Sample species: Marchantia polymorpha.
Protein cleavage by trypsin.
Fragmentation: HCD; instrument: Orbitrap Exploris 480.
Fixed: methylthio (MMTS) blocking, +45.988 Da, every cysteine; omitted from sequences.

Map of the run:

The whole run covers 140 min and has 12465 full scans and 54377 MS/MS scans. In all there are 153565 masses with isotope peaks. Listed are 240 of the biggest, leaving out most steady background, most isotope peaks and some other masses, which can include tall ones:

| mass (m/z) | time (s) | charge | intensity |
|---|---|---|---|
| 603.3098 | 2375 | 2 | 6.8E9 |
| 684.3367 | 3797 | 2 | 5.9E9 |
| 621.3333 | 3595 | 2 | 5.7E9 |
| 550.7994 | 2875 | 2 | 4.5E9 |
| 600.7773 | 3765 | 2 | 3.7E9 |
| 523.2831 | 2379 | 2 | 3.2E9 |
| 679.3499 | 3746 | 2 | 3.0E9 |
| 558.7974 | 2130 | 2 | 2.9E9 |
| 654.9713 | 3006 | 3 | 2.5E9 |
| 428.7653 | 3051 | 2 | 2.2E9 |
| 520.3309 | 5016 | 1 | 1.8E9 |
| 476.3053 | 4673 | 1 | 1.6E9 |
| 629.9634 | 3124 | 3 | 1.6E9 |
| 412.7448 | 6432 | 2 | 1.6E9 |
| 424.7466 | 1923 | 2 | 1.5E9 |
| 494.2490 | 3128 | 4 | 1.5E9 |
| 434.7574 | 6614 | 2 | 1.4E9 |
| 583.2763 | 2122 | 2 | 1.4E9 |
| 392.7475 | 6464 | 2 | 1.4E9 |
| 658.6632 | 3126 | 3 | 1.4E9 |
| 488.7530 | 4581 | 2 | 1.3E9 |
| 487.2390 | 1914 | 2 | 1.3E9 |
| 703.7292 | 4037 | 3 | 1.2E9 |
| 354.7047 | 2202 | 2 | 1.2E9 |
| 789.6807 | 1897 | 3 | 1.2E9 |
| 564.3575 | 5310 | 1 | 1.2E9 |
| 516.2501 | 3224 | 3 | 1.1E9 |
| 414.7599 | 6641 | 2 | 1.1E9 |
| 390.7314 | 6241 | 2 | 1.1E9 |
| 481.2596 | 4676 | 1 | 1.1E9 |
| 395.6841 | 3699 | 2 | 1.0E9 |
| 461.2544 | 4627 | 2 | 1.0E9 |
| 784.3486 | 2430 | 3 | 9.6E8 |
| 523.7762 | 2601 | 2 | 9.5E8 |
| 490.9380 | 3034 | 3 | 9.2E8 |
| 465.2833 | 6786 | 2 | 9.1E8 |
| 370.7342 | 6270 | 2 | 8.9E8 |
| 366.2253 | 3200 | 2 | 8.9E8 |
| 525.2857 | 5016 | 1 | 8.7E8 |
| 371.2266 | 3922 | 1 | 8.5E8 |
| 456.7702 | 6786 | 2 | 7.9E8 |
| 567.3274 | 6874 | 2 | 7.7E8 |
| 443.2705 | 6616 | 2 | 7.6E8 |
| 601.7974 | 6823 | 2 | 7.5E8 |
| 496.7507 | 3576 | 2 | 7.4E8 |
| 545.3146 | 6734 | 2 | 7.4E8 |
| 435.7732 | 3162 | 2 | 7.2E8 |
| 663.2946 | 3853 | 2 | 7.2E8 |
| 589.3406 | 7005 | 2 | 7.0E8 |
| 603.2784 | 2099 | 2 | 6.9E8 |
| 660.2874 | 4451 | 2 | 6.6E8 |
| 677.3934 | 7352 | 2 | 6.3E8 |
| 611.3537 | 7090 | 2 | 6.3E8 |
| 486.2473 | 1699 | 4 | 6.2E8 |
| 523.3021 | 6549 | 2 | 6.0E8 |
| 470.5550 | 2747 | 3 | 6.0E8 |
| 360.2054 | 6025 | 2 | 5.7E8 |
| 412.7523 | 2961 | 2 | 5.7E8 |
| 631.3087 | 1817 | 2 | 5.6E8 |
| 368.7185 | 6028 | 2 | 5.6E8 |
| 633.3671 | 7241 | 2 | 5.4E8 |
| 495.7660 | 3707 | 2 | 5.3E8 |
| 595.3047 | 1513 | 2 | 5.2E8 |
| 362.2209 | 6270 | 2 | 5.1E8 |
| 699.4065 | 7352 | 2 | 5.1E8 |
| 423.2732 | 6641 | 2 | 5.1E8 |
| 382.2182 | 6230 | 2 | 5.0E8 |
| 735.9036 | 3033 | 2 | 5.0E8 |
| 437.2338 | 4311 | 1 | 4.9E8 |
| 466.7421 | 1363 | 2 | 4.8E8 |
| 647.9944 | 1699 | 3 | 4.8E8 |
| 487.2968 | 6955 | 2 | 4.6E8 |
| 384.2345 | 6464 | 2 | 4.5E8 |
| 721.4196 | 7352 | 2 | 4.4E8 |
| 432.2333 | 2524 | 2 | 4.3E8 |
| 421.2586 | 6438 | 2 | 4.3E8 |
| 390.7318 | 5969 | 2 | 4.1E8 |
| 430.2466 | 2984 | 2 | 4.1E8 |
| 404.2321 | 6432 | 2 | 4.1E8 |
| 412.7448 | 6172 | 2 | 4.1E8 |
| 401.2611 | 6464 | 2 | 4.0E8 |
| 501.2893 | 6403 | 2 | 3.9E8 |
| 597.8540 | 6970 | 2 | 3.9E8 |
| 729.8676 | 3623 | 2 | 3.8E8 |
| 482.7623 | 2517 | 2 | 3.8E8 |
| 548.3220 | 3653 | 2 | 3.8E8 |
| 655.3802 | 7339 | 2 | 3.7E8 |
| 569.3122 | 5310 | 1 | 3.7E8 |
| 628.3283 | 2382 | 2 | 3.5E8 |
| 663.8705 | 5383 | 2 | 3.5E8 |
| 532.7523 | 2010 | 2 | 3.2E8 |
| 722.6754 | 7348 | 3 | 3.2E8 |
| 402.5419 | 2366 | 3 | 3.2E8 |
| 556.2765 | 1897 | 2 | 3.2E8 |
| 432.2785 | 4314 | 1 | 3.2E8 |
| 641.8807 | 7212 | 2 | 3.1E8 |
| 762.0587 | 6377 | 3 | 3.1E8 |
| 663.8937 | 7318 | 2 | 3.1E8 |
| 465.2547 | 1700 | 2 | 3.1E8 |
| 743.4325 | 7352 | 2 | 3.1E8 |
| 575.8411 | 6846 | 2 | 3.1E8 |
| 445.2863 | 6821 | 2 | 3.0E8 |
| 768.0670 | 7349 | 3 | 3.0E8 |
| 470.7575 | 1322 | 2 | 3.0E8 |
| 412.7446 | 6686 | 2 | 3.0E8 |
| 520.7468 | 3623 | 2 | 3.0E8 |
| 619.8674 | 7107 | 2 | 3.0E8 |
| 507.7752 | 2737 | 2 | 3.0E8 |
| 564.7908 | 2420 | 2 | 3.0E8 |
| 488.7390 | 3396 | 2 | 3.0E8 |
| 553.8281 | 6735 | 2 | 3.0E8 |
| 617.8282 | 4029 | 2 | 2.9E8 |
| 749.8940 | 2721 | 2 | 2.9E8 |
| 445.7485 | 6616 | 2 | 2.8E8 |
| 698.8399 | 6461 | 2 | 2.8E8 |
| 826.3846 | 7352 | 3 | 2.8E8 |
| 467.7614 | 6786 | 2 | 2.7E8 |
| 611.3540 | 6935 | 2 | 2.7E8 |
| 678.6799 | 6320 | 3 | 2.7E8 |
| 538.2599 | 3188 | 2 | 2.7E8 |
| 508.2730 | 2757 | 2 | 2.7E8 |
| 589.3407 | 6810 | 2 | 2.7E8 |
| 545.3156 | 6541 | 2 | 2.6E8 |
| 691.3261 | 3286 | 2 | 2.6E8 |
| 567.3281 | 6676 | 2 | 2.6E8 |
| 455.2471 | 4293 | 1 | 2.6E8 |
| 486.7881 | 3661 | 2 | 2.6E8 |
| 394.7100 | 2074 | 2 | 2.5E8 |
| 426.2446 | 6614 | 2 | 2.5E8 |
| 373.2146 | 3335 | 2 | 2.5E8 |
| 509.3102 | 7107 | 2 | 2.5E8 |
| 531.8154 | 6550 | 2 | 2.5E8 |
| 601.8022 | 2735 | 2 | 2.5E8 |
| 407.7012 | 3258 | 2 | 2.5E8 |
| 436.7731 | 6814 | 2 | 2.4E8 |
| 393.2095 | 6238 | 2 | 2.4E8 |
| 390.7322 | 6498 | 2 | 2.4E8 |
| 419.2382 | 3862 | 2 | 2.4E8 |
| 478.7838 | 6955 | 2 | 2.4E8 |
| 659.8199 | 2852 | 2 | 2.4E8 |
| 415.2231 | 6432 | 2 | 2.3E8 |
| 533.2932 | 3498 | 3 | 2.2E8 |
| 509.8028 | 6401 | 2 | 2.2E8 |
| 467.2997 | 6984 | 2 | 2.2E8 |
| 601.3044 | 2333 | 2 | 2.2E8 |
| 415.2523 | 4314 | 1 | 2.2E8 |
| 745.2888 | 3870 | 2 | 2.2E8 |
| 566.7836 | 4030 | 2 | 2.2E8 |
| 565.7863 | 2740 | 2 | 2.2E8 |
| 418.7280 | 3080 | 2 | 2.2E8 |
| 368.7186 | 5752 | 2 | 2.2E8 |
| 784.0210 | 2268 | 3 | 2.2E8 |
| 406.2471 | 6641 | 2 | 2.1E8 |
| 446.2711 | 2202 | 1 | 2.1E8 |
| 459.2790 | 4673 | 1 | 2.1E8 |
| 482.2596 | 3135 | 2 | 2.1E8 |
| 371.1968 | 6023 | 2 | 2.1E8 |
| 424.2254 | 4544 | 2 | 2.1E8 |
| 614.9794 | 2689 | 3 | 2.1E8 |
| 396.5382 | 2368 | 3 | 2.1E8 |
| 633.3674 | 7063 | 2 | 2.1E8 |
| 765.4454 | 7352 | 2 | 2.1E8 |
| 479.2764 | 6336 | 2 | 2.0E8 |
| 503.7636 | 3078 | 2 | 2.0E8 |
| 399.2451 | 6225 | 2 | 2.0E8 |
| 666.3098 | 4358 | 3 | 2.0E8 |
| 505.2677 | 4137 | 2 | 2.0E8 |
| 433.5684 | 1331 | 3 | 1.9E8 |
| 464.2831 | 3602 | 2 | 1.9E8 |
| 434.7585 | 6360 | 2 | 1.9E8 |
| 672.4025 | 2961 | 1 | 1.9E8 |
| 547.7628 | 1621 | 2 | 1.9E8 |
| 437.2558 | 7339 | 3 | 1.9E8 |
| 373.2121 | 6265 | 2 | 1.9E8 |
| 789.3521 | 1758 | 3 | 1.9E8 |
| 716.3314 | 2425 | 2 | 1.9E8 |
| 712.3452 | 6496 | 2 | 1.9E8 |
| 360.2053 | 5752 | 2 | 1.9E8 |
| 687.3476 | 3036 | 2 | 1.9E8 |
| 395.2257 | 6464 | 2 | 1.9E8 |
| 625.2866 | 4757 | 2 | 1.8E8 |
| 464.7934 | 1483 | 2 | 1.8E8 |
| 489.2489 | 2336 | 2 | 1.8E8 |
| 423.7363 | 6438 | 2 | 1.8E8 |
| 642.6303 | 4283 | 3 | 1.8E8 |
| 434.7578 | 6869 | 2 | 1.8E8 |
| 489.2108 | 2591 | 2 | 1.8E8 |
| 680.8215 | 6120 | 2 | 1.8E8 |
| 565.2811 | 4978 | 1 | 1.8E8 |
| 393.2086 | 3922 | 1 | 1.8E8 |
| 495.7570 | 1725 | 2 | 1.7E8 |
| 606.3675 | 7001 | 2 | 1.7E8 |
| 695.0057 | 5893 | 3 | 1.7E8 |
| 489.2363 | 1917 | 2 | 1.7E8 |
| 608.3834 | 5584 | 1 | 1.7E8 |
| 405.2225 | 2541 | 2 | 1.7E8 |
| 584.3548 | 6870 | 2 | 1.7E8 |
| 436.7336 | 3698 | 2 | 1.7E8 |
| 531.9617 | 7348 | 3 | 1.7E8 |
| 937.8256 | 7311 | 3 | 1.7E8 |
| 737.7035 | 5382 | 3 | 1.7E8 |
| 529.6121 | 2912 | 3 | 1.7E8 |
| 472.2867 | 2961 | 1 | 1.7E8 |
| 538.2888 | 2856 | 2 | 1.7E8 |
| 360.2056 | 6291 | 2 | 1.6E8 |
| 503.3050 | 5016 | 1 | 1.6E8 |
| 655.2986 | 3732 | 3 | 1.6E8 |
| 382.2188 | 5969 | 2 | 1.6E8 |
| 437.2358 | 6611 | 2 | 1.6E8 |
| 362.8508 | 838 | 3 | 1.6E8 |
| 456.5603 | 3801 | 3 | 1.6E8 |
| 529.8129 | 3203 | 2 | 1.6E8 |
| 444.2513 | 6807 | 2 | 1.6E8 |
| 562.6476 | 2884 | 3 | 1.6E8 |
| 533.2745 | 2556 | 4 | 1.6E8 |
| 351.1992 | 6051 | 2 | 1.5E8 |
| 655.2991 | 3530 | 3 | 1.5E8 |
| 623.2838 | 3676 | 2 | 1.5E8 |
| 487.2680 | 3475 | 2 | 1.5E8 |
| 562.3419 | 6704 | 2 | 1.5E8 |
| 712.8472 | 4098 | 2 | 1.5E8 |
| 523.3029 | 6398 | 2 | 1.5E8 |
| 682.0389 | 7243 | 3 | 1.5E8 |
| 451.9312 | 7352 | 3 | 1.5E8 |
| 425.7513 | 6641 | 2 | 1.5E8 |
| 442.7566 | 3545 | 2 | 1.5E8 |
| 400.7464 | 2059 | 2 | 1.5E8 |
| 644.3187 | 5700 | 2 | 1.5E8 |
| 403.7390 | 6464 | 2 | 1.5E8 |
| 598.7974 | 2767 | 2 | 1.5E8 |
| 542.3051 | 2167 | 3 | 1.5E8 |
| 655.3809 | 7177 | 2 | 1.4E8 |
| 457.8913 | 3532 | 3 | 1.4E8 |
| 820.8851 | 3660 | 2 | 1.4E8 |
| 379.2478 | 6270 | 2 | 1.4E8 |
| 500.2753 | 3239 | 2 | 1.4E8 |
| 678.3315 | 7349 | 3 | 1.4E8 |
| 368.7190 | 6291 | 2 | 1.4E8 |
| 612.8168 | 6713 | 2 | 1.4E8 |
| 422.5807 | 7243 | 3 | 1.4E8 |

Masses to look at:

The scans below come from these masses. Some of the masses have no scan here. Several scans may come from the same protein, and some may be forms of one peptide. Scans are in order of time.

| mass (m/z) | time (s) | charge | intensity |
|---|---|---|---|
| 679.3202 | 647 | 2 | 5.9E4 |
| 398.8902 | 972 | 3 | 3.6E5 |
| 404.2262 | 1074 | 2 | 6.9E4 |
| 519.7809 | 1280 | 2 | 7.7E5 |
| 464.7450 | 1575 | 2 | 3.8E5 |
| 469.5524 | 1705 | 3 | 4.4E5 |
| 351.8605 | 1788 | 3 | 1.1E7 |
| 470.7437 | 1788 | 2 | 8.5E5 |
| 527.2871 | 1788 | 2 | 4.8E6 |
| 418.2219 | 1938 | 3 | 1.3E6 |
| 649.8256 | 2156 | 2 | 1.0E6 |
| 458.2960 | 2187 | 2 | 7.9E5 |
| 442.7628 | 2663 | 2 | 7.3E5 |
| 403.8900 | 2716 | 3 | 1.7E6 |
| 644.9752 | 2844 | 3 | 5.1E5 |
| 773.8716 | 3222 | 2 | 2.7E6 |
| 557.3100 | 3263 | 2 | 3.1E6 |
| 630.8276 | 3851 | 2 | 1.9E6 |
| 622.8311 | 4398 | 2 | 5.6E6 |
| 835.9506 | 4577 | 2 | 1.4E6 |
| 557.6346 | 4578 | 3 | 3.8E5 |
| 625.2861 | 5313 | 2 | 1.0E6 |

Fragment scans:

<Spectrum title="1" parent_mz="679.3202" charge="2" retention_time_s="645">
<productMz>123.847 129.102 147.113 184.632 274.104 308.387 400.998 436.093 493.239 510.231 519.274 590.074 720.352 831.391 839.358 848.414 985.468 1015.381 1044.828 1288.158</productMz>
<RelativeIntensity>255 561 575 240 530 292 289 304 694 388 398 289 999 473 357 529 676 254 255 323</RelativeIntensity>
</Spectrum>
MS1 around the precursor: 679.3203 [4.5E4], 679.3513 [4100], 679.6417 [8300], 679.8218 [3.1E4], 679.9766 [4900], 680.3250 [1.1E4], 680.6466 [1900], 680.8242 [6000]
Putative IDs:
* SEGVHQGGSPSSTK - probable, 90%
Assignments: y1-H2O (129.102), y1 (147.113), b3 (274.104), y10++ (493.239), b5 (510.231), y5 (519.274), y8 (720.352), y9-NH3 (831.391), b9 (839.358), y9 (848.414), y10 (985.468)

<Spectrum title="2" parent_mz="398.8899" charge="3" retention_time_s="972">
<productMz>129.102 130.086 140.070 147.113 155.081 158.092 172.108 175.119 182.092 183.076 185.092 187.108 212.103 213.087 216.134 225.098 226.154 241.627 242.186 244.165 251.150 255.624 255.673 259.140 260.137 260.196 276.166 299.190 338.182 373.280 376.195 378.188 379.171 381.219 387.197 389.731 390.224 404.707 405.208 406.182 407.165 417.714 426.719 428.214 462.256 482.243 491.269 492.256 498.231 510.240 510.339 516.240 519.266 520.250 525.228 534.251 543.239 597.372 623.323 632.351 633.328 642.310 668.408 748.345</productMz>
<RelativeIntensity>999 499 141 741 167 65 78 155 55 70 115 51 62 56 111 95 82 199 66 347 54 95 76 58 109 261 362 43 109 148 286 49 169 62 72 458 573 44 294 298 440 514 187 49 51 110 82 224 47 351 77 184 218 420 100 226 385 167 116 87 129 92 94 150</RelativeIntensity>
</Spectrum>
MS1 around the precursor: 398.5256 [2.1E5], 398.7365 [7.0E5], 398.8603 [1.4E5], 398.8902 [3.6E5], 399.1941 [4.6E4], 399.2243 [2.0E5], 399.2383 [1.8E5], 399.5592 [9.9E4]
Putative IDs:
* RESHIQTVPK - secure, 99%
Assignments: y1-H2O (129.102), y1-NH3 (130.086), y1 (147.113), y2-H2O (226.154), y2 (244.165), b4++ (255.624), internal-SHI (338.182), b6++ (376.195), b7-H2O++ (417.714), b7++ (426.719), a4 (482.243), b4 (510.240), b5 (623.323)

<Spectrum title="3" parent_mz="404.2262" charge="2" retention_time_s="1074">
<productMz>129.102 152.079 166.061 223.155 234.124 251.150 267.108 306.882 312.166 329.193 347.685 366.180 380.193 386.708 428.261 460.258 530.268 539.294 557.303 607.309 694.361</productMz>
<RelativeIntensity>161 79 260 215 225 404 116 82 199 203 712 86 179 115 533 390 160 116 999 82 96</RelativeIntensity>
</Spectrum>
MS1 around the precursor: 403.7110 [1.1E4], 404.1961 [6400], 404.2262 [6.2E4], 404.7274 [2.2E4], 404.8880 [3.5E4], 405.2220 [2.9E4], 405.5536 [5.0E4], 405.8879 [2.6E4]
Putative IDs:
* LHEVGPR - secure, 99%
Assignments: a2 (223.155), b2 (251.150), internal-HE (267.108), y3-NH3 (312.166), y3 (329.193), y6++ (347.685), internal-HEV (366.180), b3 (380.193), y4 (428.261), y5-H2O (539.294), y5 (557.303), y6 (694.361)

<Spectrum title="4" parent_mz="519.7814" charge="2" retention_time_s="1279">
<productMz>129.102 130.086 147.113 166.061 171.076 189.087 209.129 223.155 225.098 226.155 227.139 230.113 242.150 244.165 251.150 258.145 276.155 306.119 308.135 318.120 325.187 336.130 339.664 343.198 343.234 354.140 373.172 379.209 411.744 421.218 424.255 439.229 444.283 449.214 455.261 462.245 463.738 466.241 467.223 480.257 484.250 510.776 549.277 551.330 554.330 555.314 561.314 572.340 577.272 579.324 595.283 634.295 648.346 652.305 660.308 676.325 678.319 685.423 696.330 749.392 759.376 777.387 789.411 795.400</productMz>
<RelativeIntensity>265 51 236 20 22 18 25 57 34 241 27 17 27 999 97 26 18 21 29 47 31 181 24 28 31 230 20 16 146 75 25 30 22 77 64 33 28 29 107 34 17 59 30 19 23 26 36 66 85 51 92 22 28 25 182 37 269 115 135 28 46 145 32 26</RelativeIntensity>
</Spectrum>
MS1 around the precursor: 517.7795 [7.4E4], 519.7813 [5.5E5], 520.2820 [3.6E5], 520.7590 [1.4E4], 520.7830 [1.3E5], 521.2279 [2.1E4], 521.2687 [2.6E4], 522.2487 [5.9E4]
Against scan 2, the neutral mass is about 156.10 Da lighter. The peaks in common include scan 2's y1 and y2. Moved by the same mass: that scan's b4 to 354.140 (b3 here), b5 to 467.223 (b4 here).
Putative IDs:
* ESHIQTVPK - secure, 99%
Assignments: y1-H2O (129.102), y1-NH3 (130.086), y1 (147.113), a2 (189.087), internal-HI-CO (223.155), internal-SH (225.098), y2-H2O (226.155), y2-NH3 (227.139), internal-QT (230.113), internal-IQ (242.150), y2 (244.165), internal-HI (251.150), internal-IQT-H2O (325.187), b3-H2O (336.130), b6-H2O++ (339.664), internal-IQT (343.198), y3 (343.234), b3 (354.140), internal-HIQ (379.209), y7++ (411.744), a4 (439.229), y4 (444.283), b4-H2O (449.214), y8++ (455.261), internal-SHIQ (466.241), b4 (467.223), internal-HIQT (480.257), precursor-H2O++ (510.776), y5-H2O (554.330), y5-NH3 (555.314), y5 (572.340), b5-H2O (577.272), b5 (595.283), b6-H2O (678.319), y6 (685.423), b6 (696.330), b7-H2O (777.387), b7 (795.400)

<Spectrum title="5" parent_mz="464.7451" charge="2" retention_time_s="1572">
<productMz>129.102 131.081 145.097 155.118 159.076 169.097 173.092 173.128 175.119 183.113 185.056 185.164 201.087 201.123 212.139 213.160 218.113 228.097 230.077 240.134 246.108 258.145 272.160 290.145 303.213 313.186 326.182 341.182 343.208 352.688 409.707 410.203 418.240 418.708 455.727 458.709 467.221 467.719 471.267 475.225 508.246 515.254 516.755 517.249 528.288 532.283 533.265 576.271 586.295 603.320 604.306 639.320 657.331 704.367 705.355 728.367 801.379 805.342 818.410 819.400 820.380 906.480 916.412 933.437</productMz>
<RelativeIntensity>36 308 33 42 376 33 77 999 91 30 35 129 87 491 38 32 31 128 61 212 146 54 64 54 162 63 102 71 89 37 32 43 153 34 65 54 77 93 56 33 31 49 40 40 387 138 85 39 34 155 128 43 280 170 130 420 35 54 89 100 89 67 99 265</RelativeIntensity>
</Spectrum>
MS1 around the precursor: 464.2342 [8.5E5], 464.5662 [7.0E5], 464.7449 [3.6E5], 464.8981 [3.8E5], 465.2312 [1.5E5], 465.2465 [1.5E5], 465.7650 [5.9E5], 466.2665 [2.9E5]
Putative IDs:
* SLAEGGAPAR - secure, 99%
Assignments: internal-AP (169.097), internal-AE-CO (173.092), a2 (173.128), y1 (175.119), b2-H2O (183.113), internal-AE (201.087), b2 (201.123), internal-APA (240.134), b3 (272.160), y3-NH3 (326.182), y3 (343.208), y5 (471.267), y6 (528.288), y7-H2O (639.320), y7 (657.331), y8 (728.367)

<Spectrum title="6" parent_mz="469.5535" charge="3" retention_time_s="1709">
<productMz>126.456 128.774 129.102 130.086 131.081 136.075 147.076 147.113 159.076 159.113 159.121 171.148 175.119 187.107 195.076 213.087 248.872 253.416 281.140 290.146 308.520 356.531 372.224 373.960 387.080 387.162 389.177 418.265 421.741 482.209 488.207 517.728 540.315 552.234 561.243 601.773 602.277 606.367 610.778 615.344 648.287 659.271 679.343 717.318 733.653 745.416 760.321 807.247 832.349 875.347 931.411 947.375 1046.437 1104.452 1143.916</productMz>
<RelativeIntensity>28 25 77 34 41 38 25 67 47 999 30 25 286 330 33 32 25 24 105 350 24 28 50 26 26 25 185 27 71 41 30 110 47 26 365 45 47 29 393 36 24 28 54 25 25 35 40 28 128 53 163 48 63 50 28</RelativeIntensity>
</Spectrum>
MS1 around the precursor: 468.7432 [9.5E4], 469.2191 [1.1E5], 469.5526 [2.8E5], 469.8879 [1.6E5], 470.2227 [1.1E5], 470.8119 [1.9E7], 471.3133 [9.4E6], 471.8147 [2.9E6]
Putative IDs:
* SVVSAADTDRDDR - secure, 99%
Assignments: internal-SA-CO (131.081), internal-SA (159.076), a2 (159.113), y1 (175.119), b2 (187.107), y4++ (281.140), y2 (290.146), y3-H2O (387.162), y6++ (389.177), y8++ (482.209), internal-DTDR (488.207), y9++ (517.728), y10-H2O++ (552.234), y10++ (561.243), y11-H2O++ (601.773), y11-H2O++ isotope (602.277), y11++ (610.778), y5-NH3 (659.271), y6-NH3 (760.321), y7-NH3 (875.347), y10-NH3 (1104.452)

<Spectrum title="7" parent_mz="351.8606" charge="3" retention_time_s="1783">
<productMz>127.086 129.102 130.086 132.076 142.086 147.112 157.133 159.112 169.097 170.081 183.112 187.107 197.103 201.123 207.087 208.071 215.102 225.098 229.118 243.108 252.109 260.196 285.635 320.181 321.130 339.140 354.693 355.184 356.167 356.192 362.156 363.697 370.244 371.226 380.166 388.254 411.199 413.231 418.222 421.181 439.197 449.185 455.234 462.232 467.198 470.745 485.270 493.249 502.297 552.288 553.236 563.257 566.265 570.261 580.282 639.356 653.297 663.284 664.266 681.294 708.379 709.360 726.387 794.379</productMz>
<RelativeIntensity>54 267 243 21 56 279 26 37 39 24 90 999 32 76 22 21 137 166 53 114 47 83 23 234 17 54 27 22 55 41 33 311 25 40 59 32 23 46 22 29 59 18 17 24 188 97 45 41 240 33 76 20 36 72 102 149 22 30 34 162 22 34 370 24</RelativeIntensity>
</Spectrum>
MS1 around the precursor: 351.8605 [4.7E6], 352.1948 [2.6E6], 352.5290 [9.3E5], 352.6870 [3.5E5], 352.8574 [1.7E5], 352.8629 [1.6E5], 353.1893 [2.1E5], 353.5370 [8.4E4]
Putative IDs:
* LDVSHNQIK - secure, 99%
Assignments: y1-H2O (129.102), y1-NH3 (130.086), y1 (147.112), internal-VS-CO (159.112), internal-VS-H2O (169.097), internal-VS (187.107), internal-SH-CO (197.103), a2 (201.123), internal-SH-H2O (207.087), internal-DV (215.102), internal-SH (225.098), b2 (229.118), internal-NQ (243.108), internal-HN (252.109), y2 (260.196), y5++ (320.181), internal-SHN-H2O (321.130), internal-SHN (339.140), y6-H2O++ (354.693), y6-NH3++ (355.184), internal-NQI (356.192), y6++ (363.697), y3-H2O (370.244), y3-NH3 (371.226), internal-HNQ (380.166), y3 (388.254), y7++ (413.231), y8-NH3++ (462.232), internal-SHNQ (467.198), y8++ (470.745), y4-NH3 (485.270), internal-HNQI (493.249), y4 (502.297), y5 (639.356), y6-H2O (708.379), y6-NH3 (709.360), y6 (726.387), b7 (794.379)

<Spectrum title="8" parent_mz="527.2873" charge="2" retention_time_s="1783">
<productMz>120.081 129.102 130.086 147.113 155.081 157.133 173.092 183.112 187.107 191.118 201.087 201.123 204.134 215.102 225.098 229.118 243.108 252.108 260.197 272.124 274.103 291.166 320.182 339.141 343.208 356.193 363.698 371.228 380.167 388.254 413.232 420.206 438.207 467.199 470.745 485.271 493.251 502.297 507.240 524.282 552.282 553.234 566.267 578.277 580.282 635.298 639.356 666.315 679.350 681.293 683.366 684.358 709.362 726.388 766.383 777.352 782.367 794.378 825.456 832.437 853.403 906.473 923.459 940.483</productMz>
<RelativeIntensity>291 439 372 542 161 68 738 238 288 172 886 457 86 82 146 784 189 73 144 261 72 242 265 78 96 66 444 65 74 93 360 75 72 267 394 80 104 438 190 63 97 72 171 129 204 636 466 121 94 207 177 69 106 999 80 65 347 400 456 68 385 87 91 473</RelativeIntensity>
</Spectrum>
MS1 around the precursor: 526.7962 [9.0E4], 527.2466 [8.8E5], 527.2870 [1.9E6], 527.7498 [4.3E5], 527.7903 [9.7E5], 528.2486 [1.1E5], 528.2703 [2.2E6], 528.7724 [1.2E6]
Same neutral mass as scan 7, at another charge and at about the same time. The peaks in common include scan 7's y3, y4, y5, y5++, y6, y6++, y7++ and y8++.
Putative IDs:
* LDVSHNQIK - secure, 99%
Assignments: y1-H2O (129.102), y1-NH3 (130.086), y1 (147.113), internal-VS (187.107), a2 (201.123), internal-DV (215.102), internal-SH (225.098), b2 (229.118), internal-NQ (243.108), internal-HN (252.108), y2 (260.197), y5++ (320.182), internal-SHN (339.141), internal-NQI (356.193), y6++ (363.698), y3-NH3 (371.228), internal-HNQ (380.167), y3 (388.254), y7++ (413.232), internal-VSHN (438.207), internal-SHNQ (467.199), y8++ (470.745), y4-NH3 (485.271), internal-HNQI (493.251), y4 (502.297), a5 (524.282), b5 (552.282), y5 (639.356), b6 (666.315), y6-NH3 (709.362), y6 (726.388), a7 (766.383), b7-NH3 (777.352), b7 (794.378), y7 (825.456), y8-NH3 (923.459), y8 (940.483)

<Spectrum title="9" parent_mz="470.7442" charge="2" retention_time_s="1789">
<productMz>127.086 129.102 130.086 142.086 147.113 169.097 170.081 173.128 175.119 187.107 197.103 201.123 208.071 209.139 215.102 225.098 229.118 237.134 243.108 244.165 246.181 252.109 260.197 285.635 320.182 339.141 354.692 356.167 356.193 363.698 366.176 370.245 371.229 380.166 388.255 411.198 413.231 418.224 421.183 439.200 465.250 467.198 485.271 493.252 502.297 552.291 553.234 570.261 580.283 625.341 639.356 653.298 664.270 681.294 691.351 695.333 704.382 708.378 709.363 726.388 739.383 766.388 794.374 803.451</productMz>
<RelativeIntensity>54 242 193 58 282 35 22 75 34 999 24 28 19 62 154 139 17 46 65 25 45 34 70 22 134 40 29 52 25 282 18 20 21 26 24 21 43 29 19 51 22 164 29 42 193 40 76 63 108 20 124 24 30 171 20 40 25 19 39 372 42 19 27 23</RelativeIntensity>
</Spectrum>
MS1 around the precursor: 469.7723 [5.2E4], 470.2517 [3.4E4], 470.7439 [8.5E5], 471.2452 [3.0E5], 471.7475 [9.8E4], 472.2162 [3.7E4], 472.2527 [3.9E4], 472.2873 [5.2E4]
Relative to scan 7, the neutral mass is about 113.09 Da lighter. The two peak together, so the shorter may have broken off the longer in the ion source. Recurring here: that scan's y2, y3, y4, y5, y5++, y6, y6++ and y7++. Shifted by that mass: that scan's b7 to 681.294 (b6 here).
Putative IDs:
* DVSHNQIK - secure, 99%
Assignments: y1-H2O (129.102), y1-NH3 (130.086), y1 (147.113), a2 (187.107), internal-SH-CO (197.103), b2 (215.102), internal-SH (225.098), internal-NQ (243.108), internal-HN (252.109), y2 (260.197), y5++ (320.182), internal-SHN (339.141), y6-H2O++ (354.692), internal-NQI (356.193), y6++ (363.698), y3-H2O (370.245), y3-NH3 (371.229), internal-HNQ (380.166), y3 (388.255), y7++ (413.231), b4-H2O (421.183), internal-SHNQ (467.198), y4-NH3 (485.271), internal-HNQI (493.252), y4 (502.297), b5 (553.234), y5 (639.356), a6 (653.298), b6-NH3 (664.270), b6 (681.294), y6-H2O (708.378), y6-NH3 (709.363), y6 (726.388), a7 (766.388), b7 (794.374)

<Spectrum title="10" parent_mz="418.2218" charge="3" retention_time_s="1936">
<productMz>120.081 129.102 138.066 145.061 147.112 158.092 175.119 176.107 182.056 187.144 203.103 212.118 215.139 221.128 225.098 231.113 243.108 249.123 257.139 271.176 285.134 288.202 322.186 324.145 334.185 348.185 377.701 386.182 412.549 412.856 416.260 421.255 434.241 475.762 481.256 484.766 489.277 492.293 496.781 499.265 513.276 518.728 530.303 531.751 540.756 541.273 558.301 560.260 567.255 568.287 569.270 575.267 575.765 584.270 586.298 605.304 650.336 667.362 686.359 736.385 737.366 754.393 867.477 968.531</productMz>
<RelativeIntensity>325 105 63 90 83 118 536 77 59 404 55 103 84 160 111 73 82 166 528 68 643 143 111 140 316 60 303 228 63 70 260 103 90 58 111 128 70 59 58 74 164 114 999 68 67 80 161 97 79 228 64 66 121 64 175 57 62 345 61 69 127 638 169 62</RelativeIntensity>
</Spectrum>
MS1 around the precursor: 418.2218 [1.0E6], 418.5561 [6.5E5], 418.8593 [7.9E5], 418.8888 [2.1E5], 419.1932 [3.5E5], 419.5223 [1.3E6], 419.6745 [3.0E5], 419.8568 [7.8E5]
Putative IDs:
* HFTISHNQIR - secure, 99%
Assignments: Imm-F (120.081), y1-NH3 (158.092), y1 (175.119), internal-TI-CO (187.144), internal-TI (215.139), internal-FT-CO (221.128), internal-SH (225.098), internal-FT-H2O (231.113), internal-NQ (243.108), internal-FT (249.123), a2 (257.139), y2-NH3 (271.176), b2 (285.134), y2 (288.202), y5++ (334.185), y6++ (377.701), b3 (386.182), precursor-NH3+++ (412.549), y3 (416.260), y7++ (434.241), y8-H2O++ (475.762), b4-H2O (481.256), y8++ (484.766), b4 (499.265), y4-NH3 (513.276), y4 (530.303), y9++ (558.301), b5-H2O (568.287), b5 (586.298), y5-NH3 (650.336), y5 (667.362), y6-H2O (736.385), y6-NH3 (737.366), y6 (754.393), y7 (867.477), y8 (968.531)

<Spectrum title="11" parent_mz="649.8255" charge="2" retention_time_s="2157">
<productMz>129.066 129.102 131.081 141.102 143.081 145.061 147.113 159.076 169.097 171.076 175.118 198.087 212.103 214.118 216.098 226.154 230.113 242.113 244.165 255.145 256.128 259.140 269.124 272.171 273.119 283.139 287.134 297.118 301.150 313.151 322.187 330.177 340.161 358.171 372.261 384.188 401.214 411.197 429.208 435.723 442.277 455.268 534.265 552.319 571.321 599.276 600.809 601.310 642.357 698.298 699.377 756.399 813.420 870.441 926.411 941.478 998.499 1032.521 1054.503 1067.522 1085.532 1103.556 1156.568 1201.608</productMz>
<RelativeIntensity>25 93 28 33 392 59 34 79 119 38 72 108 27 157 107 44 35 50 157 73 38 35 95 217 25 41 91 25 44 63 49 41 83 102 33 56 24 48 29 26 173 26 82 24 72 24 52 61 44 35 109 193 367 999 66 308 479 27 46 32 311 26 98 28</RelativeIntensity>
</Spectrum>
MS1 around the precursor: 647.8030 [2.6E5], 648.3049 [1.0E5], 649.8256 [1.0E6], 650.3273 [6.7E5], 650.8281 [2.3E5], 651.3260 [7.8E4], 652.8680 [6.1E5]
Putative IDs:
* AAASGAGGGGAEGLPR - secure, 99%
Assignments: internal-GA (129.066), internal-AS-CO (131.081), b2 (143.081), internal-SG (145.061), internal-AS (159.076), y1 (175.118), internal-ASG-H2O (198.087), internal-AAS-H2O (212.103), b3 (214.118), internal-ASG (216.098), internal-AAS (230.113), y2-NH3 (255.145), y2 (272.171), internal-SGAG (273.119), b4-H2O (283.139), internal-AASG (287.134), b4 (301.150), a5 (330.177), b5-H2O (340.161), b5 (358.171), a6 (401.214), b6-H2O (411.197), b6 (429.208), y10++ (435.723), y4 (442.277), y13-H2O++ (534.265), y5 (571.321), y6 (642.357), y7 (699.377), y8 (756.399), y9 (813.420), y10 (870.441), y11 (941.478), y12 (998.499), y13-H2O (1067.522), y13 (1085.532), y14 (1156.568)

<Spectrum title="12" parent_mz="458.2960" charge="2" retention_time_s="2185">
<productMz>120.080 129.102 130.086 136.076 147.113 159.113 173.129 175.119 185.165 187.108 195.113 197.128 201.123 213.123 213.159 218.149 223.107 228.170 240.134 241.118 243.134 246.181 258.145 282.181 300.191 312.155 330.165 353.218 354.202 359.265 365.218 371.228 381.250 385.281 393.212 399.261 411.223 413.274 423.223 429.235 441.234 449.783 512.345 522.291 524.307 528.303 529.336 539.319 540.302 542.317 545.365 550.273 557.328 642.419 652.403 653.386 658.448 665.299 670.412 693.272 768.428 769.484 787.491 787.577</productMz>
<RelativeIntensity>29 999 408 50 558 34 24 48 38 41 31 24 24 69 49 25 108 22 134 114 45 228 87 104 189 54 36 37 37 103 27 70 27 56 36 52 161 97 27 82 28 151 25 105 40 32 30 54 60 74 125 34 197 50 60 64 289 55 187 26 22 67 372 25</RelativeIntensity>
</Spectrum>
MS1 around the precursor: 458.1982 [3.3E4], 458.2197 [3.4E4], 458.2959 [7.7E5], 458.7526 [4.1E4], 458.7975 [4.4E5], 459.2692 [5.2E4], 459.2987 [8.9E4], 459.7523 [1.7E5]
Putative IDs:
* KEISVLVK - secure, 99%
Assignments: y1-H2O (129.102), y1-NH3 (130.086), y1 (147.113), internal-SV-CO (159.113), internal-IS-CO (173.129), internal-VL-CO (185.165), internal-SV (187.108), internal-IS (201.123), internal-VL (213.159), y2-H2O (228.170), b2-H2O (240.134), b2-NH3 (241.118), internal-EI (243.134), y2 (246.181), b2 (258.145), internal-ISV-H2O (282.181), internal-ISV (300.191), internal-EIS-H2O (312.155), internal-EIS (330.165), b3-H2O (353.218), b3-NH3 (354.202), y3 (359.265), b3 (371.228), internal-SVLV (399.261), internal-ISVL (413.274), internal-EISV (429.235), b4-NH3 (441.234), precursor-NH3++ (449.783), a5 (529.336), b5-H2O (539.319), b5-NH3 (540.302), y5 (545.365), b5 (557.328), a6 (642.419), b6-H2O (652.403), b6-NH3 (653.386), y6 (658.448), b6 (670.412), b7 (769.484), y7 (787.491)

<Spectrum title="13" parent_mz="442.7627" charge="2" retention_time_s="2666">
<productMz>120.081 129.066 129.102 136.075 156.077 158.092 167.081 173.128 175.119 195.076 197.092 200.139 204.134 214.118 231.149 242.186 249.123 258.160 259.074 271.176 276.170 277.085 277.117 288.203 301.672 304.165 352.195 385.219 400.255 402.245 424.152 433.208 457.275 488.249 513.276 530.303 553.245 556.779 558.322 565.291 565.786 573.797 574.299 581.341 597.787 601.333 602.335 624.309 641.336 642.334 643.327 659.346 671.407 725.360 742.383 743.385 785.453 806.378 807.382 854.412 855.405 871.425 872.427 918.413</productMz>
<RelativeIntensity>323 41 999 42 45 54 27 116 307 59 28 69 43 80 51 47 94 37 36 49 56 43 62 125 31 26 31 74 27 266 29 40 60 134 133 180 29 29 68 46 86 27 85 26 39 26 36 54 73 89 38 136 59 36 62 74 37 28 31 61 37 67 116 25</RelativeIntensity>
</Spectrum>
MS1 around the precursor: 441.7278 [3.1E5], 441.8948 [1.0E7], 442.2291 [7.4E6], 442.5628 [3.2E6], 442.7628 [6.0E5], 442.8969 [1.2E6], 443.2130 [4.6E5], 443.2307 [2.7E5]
Putative IDs:
* VNLTGPVGK - probable, 90%
Assignments: y1-H2O (129.102), b2-NH3 (197.092), y2 (204.134), b2 (214.118), y4 (400.255), y5 (457.275), y6 (558.322), b6-NH3 (565.291), y7 (671.407), y8 (785.453)
Further peaks fit a co-eluting peptide: IKFEM[Oxidation]EQNLR [z=3] - y1 (175.119), b2 (242.186), y2 (288.203), y3 (402.245), y4 (530.303), y5 (659.346), y6 (806.378)

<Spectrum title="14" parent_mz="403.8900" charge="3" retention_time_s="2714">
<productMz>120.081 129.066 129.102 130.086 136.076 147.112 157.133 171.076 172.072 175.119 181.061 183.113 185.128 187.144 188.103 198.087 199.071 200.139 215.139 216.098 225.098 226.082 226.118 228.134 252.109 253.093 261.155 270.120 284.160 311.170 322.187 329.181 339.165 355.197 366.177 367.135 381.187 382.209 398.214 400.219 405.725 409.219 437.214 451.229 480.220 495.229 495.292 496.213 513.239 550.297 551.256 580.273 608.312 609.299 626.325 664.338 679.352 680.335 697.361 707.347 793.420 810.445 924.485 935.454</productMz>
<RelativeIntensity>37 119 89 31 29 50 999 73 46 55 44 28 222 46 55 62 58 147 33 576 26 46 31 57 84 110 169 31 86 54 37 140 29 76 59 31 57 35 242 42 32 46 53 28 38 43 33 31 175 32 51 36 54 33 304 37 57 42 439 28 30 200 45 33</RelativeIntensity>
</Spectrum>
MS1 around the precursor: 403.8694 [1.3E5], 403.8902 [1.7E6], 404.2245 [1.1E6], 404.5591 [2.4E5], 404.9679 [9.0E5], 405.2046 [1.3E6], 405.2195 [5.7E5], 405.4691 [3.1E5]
Putative IDs:
* ALTNLALDHNK - secure, 99%
Assignments: y1-H2O (129.102), y1-NH3 (130.086), y1 (147.112), a2 (157.133), b2 (185.128), internal-LT-CO (187.144), internal-TN-CO (188.103), internal-TN-H2O (198.087), internal-NL-CO (200.139), internal-LT (215.139), internal-TN (216.098), internal-DH-CO (225.098), internal-NL (228.134), internal-HN (252.109), internal-DH (253.093), y2 (261.155), internal-LTN-H2O (311.170), internal-LTN (329.181), internal-LDH (366.177), internal-DHN (367.135), y3-NH3 (381.187), b4-H2O (382.209), y3 (398.214), b4 (400.219), y7++ (405.725), internal-ALDH (437.214), internal-LDHN (480.220), y4-H2O (495.229), b5-H2O (495.292), y4-NH3 (496.213), y4 (513.239), y5-H2O (608.312), y5-NH3 (609.299), y5 (626.325), y6-H2O (679.352), y6-NH3 (680.335), y6 (697.361), y7-NH3 (793.420), y7 (810.445), y8 (924.485)

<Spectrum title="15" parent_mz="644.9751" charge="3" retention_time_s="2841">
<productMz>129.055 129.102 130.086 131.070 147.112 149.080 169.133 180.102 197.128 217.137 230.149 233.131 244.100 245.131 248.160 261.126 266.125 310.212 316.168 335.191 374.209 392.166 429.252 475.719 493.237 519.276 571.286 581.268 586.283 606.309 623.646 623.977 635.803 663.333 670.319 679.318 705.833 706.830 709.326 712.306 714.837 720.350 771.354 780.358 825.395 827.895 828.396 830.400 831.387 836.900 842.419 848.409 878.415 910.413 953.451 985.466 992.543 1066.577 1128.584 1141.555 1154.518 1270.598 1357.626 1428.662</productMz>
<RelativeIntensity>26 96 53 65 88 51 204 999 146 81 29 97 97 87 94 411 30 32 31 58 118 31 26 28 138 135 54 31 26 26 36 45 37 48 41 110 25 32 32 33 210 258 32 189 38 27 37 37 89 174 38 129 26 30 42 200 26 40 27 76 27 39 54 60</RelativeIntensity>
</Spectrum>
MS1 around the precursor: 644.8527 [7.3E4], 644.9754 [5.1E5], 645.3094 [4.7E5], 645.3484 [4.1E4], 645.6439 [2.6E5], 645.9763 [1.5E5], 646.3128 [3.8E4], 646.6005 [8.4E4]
Relative to scan 1, the neutral mass is about 575.28 Da heavier. The peaks in common include scan 1's y1, y5, y8, y9, y10 and y10++.
Putative IDs:
* LM[Oxidation]LMASEGVHQGGSPSSTK - secure, 99%
Assignments: y1-H2O (129.102), y1-NH3 (130.086), y1 (147.112), b2-CH4SO (197.128), internal-LM-CO (217.137), y2-H2O (230.149), a2 (233.131), internal-LM (245.131), y2 (248.160), b2 (261.126), internal-HQ (266.125), b3-CH4SO (310.212), internal-LMA (316.168), y3 (335.191), b3 (374.209), internal-M[Oxidation]LM (392.166), y10++ (493.237), y5 (519.276), y12++ (571.286), y6 (606.309), precursor-CH4SO+++ (623.646), precursor-CH4SO+++ isotope (623.977), b12++ (635.803), y14-H2O++ (670.319), y14++ (679.318), y15-H2O++ (705.833), y15++ (714.837), y8 (720.350), y16-H2O++ (771.354), y16++ (780.358), y17-H2O++ (827.895), y17-H2O++ isotope (828.396), y9-H2O (830.400), y17++ (836.900), y9 (848.409), y18-CH4SO++ (878.415), y18++ (910.413), y10 (985.466), y12 (1141.555), b12 (1270.598), y14 (1357.626), y15 (1428.662)

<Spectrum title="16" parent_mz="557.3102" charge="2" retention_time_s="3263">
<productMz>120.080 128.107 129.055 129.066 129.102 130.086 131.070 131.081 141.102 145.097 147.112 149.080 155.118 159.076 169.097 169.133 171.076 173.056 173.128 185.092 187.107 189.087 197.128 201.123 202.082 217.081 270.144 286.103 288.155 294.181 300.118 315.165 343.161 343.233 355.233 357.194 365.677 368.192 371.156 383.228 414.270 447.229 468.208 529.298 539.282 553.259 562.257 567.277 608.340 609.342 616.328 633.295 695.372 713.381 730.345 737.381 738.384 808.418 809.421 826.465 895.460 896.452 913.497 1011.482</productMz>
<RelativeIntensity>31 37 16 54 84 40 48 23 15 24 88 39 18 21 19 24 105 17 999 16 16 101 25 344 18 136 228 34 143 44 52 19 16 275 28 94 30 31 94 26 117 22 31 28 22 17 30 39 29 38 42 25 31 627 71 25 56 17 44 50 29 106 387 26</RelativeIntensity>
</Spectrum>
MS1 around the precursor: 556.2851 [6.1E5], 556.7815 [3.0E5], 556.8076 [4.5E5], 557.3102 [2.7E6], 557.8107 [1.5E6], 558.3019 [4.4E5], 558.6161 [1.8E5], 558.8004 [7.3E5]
Putative IDs:
* TVSLPSDAPVK - secure, 99%
Assignments: y1-H2O (129.102), y1-NH3 (130.086), internal-AP-CO (141.102), y1 (147.112), internal-AP (169.097), internal-PV-CO (169.133), a2 (173.128), internal-PS (185.092), internal-VS (187.107), internal-PV (197.128), b2 (201.123), b3-H2O (270.144), b3 (288.155), internal-PSD (300.118), y3 (343.233), y7++ (357.194), internal-PSDA (371.156), b4-H2O (383.228), y4 (414.270), internal-PSDAP (468.208), y5 (529.298), internal-PSDAPV (567.277), y6 (616.328), y7-H2O (695.372), y7 (713.381), y8 (826.465), y9 (913.497)

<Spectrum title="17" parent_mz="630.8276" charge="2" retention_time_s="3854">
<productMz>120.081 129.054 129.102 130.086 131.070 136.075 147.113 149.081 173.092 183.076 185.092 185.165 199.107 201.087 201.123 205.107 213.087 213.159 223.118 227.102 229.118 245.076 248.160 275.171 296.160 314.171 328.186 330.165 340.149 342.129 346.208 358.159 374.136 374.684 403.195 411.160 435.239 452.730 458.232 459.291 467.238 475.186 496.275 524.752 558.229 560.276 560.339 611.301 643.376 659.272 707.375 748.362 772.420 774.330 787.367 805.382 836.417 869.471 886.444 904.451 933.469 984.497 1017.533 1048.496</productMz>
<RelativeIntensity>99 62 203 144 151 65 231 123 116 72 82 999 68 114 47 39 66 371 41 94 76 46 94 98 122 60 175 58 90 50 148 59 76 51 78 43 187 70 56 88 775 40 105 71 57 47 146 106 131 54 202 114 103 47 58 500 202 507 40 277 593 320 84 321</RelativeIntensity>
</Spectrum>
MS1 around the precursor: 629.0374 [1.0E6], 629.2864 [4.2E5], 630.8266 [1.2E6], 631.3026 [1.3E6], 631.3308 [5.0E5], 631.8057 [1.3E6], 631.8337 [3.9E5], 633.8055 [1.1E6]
Putative IDs:
* VLDPEM[Oxidation]TLAGAK - secure, 99%
Assignments: y1-H2O (129.102), y1-NH3 (130.086), y1 (147.113), internal-DP-CO (185.092), a2 (185.165), internal-PE-CO (199.107), y2-NH3 (201.123), internal-DP (213.087), b2 (213.159), internal-PE (227.102), internal-LD (229.118), y3 (275.171), b3 (328.186), internal-DPE (342.129), y4 (346.208), internal-PEM[Oxidation] (374.136), y9-CH4SO++ (435.239), y9-H2O++ (458.232), y5 (459.291), y9++ (467.238), internal-PEM[Oxidation]T (475.186), y10++ (524.752), y6 (560.339), y7-CH4SO (643.376), y7 (707.375), y8-CH4SO (772.420), y8 (836.417), y9-CH4SO (869.471), y9 (933.469), y10-CH4SO (984.497), y10 (1048.496)

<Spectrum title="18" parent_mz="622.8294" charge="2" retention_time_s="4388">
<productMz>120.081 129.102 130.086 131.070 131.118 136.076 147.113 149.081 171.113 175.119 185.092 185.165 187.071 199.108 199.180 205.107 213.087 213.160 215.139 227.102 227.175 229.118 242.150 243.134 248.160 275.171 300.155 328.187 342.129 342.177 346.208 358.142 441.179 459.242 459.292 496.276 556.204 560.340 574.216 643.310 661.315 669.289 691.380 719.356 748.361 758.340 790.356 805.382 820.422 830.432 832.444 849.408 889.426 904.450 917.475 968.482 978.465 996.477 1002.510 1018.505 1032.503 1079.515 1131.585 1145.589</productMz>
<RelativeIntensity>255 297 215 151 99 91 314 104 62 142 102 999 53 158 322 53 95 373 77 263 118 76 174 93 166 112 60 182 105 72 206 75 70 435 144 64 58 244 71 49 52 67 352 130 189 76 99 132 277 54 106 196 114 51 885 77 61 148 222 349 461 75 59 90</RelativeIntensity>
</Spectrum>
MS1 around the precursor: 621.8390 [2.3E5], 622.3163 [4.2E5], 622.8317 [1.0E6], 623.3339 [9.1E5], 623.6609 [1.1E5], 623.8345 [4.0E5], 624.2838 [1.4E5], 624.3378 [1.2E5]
Compared with scan 17, the neutral mass is about 16.00 Da lighter. Shared peaks include scan 17's b2, b3, y1, y3, y4, y5 and y6. Moved by the same mass, divided by the ion's charge: scan 17's y7 to 691.380, y8 to 820.422, y9 to 917.475, y9++ to 459.242, y10 to 1032.503.
Putative IDs:
* VLDPEMTLAGAK - secure, 99%
Assignments: y1-H2O (129.102), y1-NH3 (130.086), y1 (147.113), internal-DP-CO (185.092), a2 (185.165), internal-PE-CO (199.108), internal-DP (213.087), b2 (213.160), internal-TL (215.139), internal-PE (227.102), internal-LD (229.118), internal-LAG (242.150), y3 (275.171), b3 (328.187), internal-DPE (342.129), y4 (346.208), internal-PEM (358.142), y9++ (459.242), y5 (459.292), y6 (560.340), internal-PEMTLA (643.310), y7 (691.380), y8 (820.422), y9 (917.475), y10 (1032.503), y11 (1145.589)

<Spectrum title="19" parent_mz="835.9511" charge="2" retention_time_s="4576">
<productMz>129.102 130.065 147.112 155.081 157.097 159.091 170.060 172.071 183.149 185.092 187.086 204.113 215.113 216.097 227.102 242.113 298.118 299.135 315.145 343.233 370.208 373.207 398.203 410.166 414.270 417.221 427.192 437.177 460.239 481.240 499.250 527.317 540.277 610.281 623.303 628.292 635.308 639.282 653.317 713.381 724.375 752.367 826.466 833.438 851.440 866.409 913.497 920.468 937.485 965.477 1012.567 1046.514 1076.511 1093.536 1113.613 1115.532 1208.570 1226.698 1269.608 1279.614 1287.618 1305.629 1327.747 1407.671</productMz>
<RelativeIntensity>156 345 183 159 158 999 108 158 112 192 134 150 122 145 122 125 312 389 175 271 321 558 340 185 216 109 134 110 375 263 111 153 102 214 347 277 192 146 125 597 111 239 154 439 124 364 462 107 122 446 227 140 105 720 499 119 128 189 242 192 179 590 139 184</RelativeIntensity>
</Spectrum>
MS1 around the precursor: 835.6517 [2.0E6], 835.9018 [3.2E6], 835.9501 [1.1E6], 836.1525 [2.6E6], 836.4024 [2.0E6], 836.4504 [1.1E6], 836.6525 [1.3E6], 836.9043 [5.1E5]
Relative to scan 16, this peptide measures about 557.28 Da heavier. Recurring here: scan 16's y1, y3, y4, y7, y8 and y9.
Putative IDs:
* SGAQTLTVSLPSDAPVK - secure, 99%
Assignments: y1-H2O (129.102), y1 (147.112), b3 (216.097), y3 (343.233), y4 (414.270), b5-H2O (427.192), b6-H2O (540.277), y7 (713.381), y8 (826.466), y9 (913.497), y10 (1012.567), y11 (1113.613), y12 (1226.698), y13 (1327.747)

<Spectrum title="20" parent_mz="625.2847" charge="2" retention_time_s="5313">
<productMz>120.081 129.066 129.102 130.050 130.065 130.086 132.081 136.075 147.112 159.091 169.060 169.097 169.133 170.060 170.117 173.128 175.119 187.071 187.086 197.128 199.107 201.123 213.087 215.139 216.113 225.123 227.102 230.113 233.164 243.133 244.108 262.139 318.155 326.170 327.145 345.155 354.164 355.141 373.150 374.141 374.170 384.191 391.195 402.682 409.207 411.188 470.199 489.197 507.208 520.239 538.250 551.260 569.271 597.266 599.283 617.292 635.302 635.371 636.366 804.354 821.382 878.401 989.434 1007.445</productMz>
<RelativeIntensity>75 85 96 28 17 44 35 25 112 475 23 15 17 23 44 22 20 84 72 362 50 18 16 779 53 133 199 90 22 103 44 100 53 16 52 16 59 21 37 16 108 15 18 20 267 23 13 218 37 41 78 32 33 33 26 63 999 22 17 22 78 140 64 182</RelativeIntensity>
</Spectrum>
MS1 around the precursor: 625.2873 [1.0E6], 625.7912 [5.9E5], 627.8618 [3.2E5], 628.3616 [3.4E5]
Putative IDs:
* EIEGWPEFDK - probable, 90%
Assignments: Imm-F (120.081), y1-H2O (129.102), y1-NH3 (130.086), y1 (147.112), Imm-W (159.091), internal-EG-H2O (169.060), internal-EG (187.071), internal-PE-CO (199.107), a2 (215.139), internal-GW-CO (216.113), b2-H2O (225.123), internal-PE (227.102), b2 (243.133), internal-GW (244.108), y2 (262.139), y5++ (318.155), b3-H2O (354.164), internal-EGW-H2O (355.141), internal-EGW (373.150), internal-PEF (374.170), y3-H2O (391.195), y6-NH3++ (402.682), y3 (409.207), internal-EGWP (470.199), internal-PEFD (489.197), y4-H2O (520.239), y4 (538.250), b5-H2O (597.266), y5-H2O (617.292), y5 (635.302), y6-NH3 (804.354), y6 (821.382), y7 (878.401), y8-H2O (989.434), y8 (1007.445)

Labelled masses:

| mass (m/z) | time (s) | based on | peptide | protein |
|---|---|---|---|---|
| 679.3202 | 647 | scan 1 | SEGVHQGGSPSSTK | Ubiquitin-like domain-containing protein (A0A176VS16) |
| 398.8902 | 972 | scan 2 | RESHIQTVPK | Ubiquitin-like domain-containing protein (A0A176VS16) |
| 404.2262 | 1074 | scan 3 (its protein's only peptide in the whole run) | LHEVGPR | Brix domain-containing protein (A0AAF6BP19) (rests on one peptide) |
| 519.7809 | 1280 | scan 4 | ESHIQTVPK | Ubiquitin-like domain-containing protein (A0A176VS16) |
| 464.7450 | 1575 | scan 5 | SLAEGGAPAR | galactinol--sucrose galactosyltransferase (A0AAF6B2P3) |
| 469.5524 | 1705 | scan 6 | SVVSAADTDRDDR | HTH OST-type domain-containing protein (A0A176VRC5) |
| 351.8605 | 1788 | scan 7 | LDVSHNQIK | Ubiquitin-like domain-containing protein (A0A176VS16) |
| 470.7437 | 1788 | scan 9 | DVSHNQIK | Ubiquitin-like domain-containing protein (A0A176VS16) |
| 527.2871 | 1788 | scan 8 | LDVSHNQIK | Ubiquitin-like domain-containing protein (A0A176VS16) |
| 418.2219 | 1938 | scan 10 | HFTISHNQIR | Ubiquitin-like domain-containing protein (A0A176VS16) |
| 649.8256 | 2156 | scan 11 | AAASGAGGGGAEGLPR | Protein MOR1 (A0A176VEP1) |
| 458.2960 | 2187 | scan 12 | KEISVLVK | Ubiquitin-like domain-containing protein (A0A176VS16) |
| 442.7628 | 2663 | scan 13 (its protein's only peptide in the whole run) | VNLTGPVGK | Ferredoxin--NADP reductase, chloroplastic (A0A176WBD1) (rests on one peptide) |
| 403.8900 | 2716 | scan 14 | ALTNLALDHNK | Ubiquitin-like domain-containing protein (A0A176VS16) |
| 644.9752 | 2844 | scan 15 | LM[Oxidation]LMASEGVHQGGSPSSTK | Ubiquitin-like domain-containing protein (A0A176VS16) |
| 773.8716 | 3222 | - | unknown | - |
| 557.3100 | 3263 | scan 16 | TVSLPSDAPVK | Ubiquitin-like domain-containing protein (A0A176VS16) |
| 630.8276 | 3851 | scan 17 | VLDPEM[Oxidation]TLAGAK | Ubiquitin-like domain-containing protein (A0A176VS16) |
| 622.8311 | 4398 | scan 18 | VLDPEMTLAGAK | Ubiquitin-like domain-containing protein (A0A176VS16) |
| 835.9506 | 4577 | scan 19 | SGAQTLTVSLPSDAPVK | Ubiquitin-like domain-containing protein (A0A176VS16) |
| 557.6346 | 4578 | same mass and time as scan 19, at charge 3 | SGAQTLTVSLPSDAPVK | Ubiquitin-like domain-containing protein (A0A176VS16) |
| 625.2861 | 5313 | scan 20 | EIEGWPEFDK | Ubiquitin-like domain-containing protein (A0A176VS16) |

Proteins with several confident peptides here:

- Scans 1, 2, 4, 7, 8, 9, 10, 12, 14, 15, 16, 17, 18, 19 and 20: 13 peptides of Ubiquitin-like domain-containing protein (AXG93_285s1340, A0A176VS16). These scans cover residues 10-34, 59-70, 77-95, 138-147, 204-214, 230-239, 254-262 and 338-347 of its 380 residues.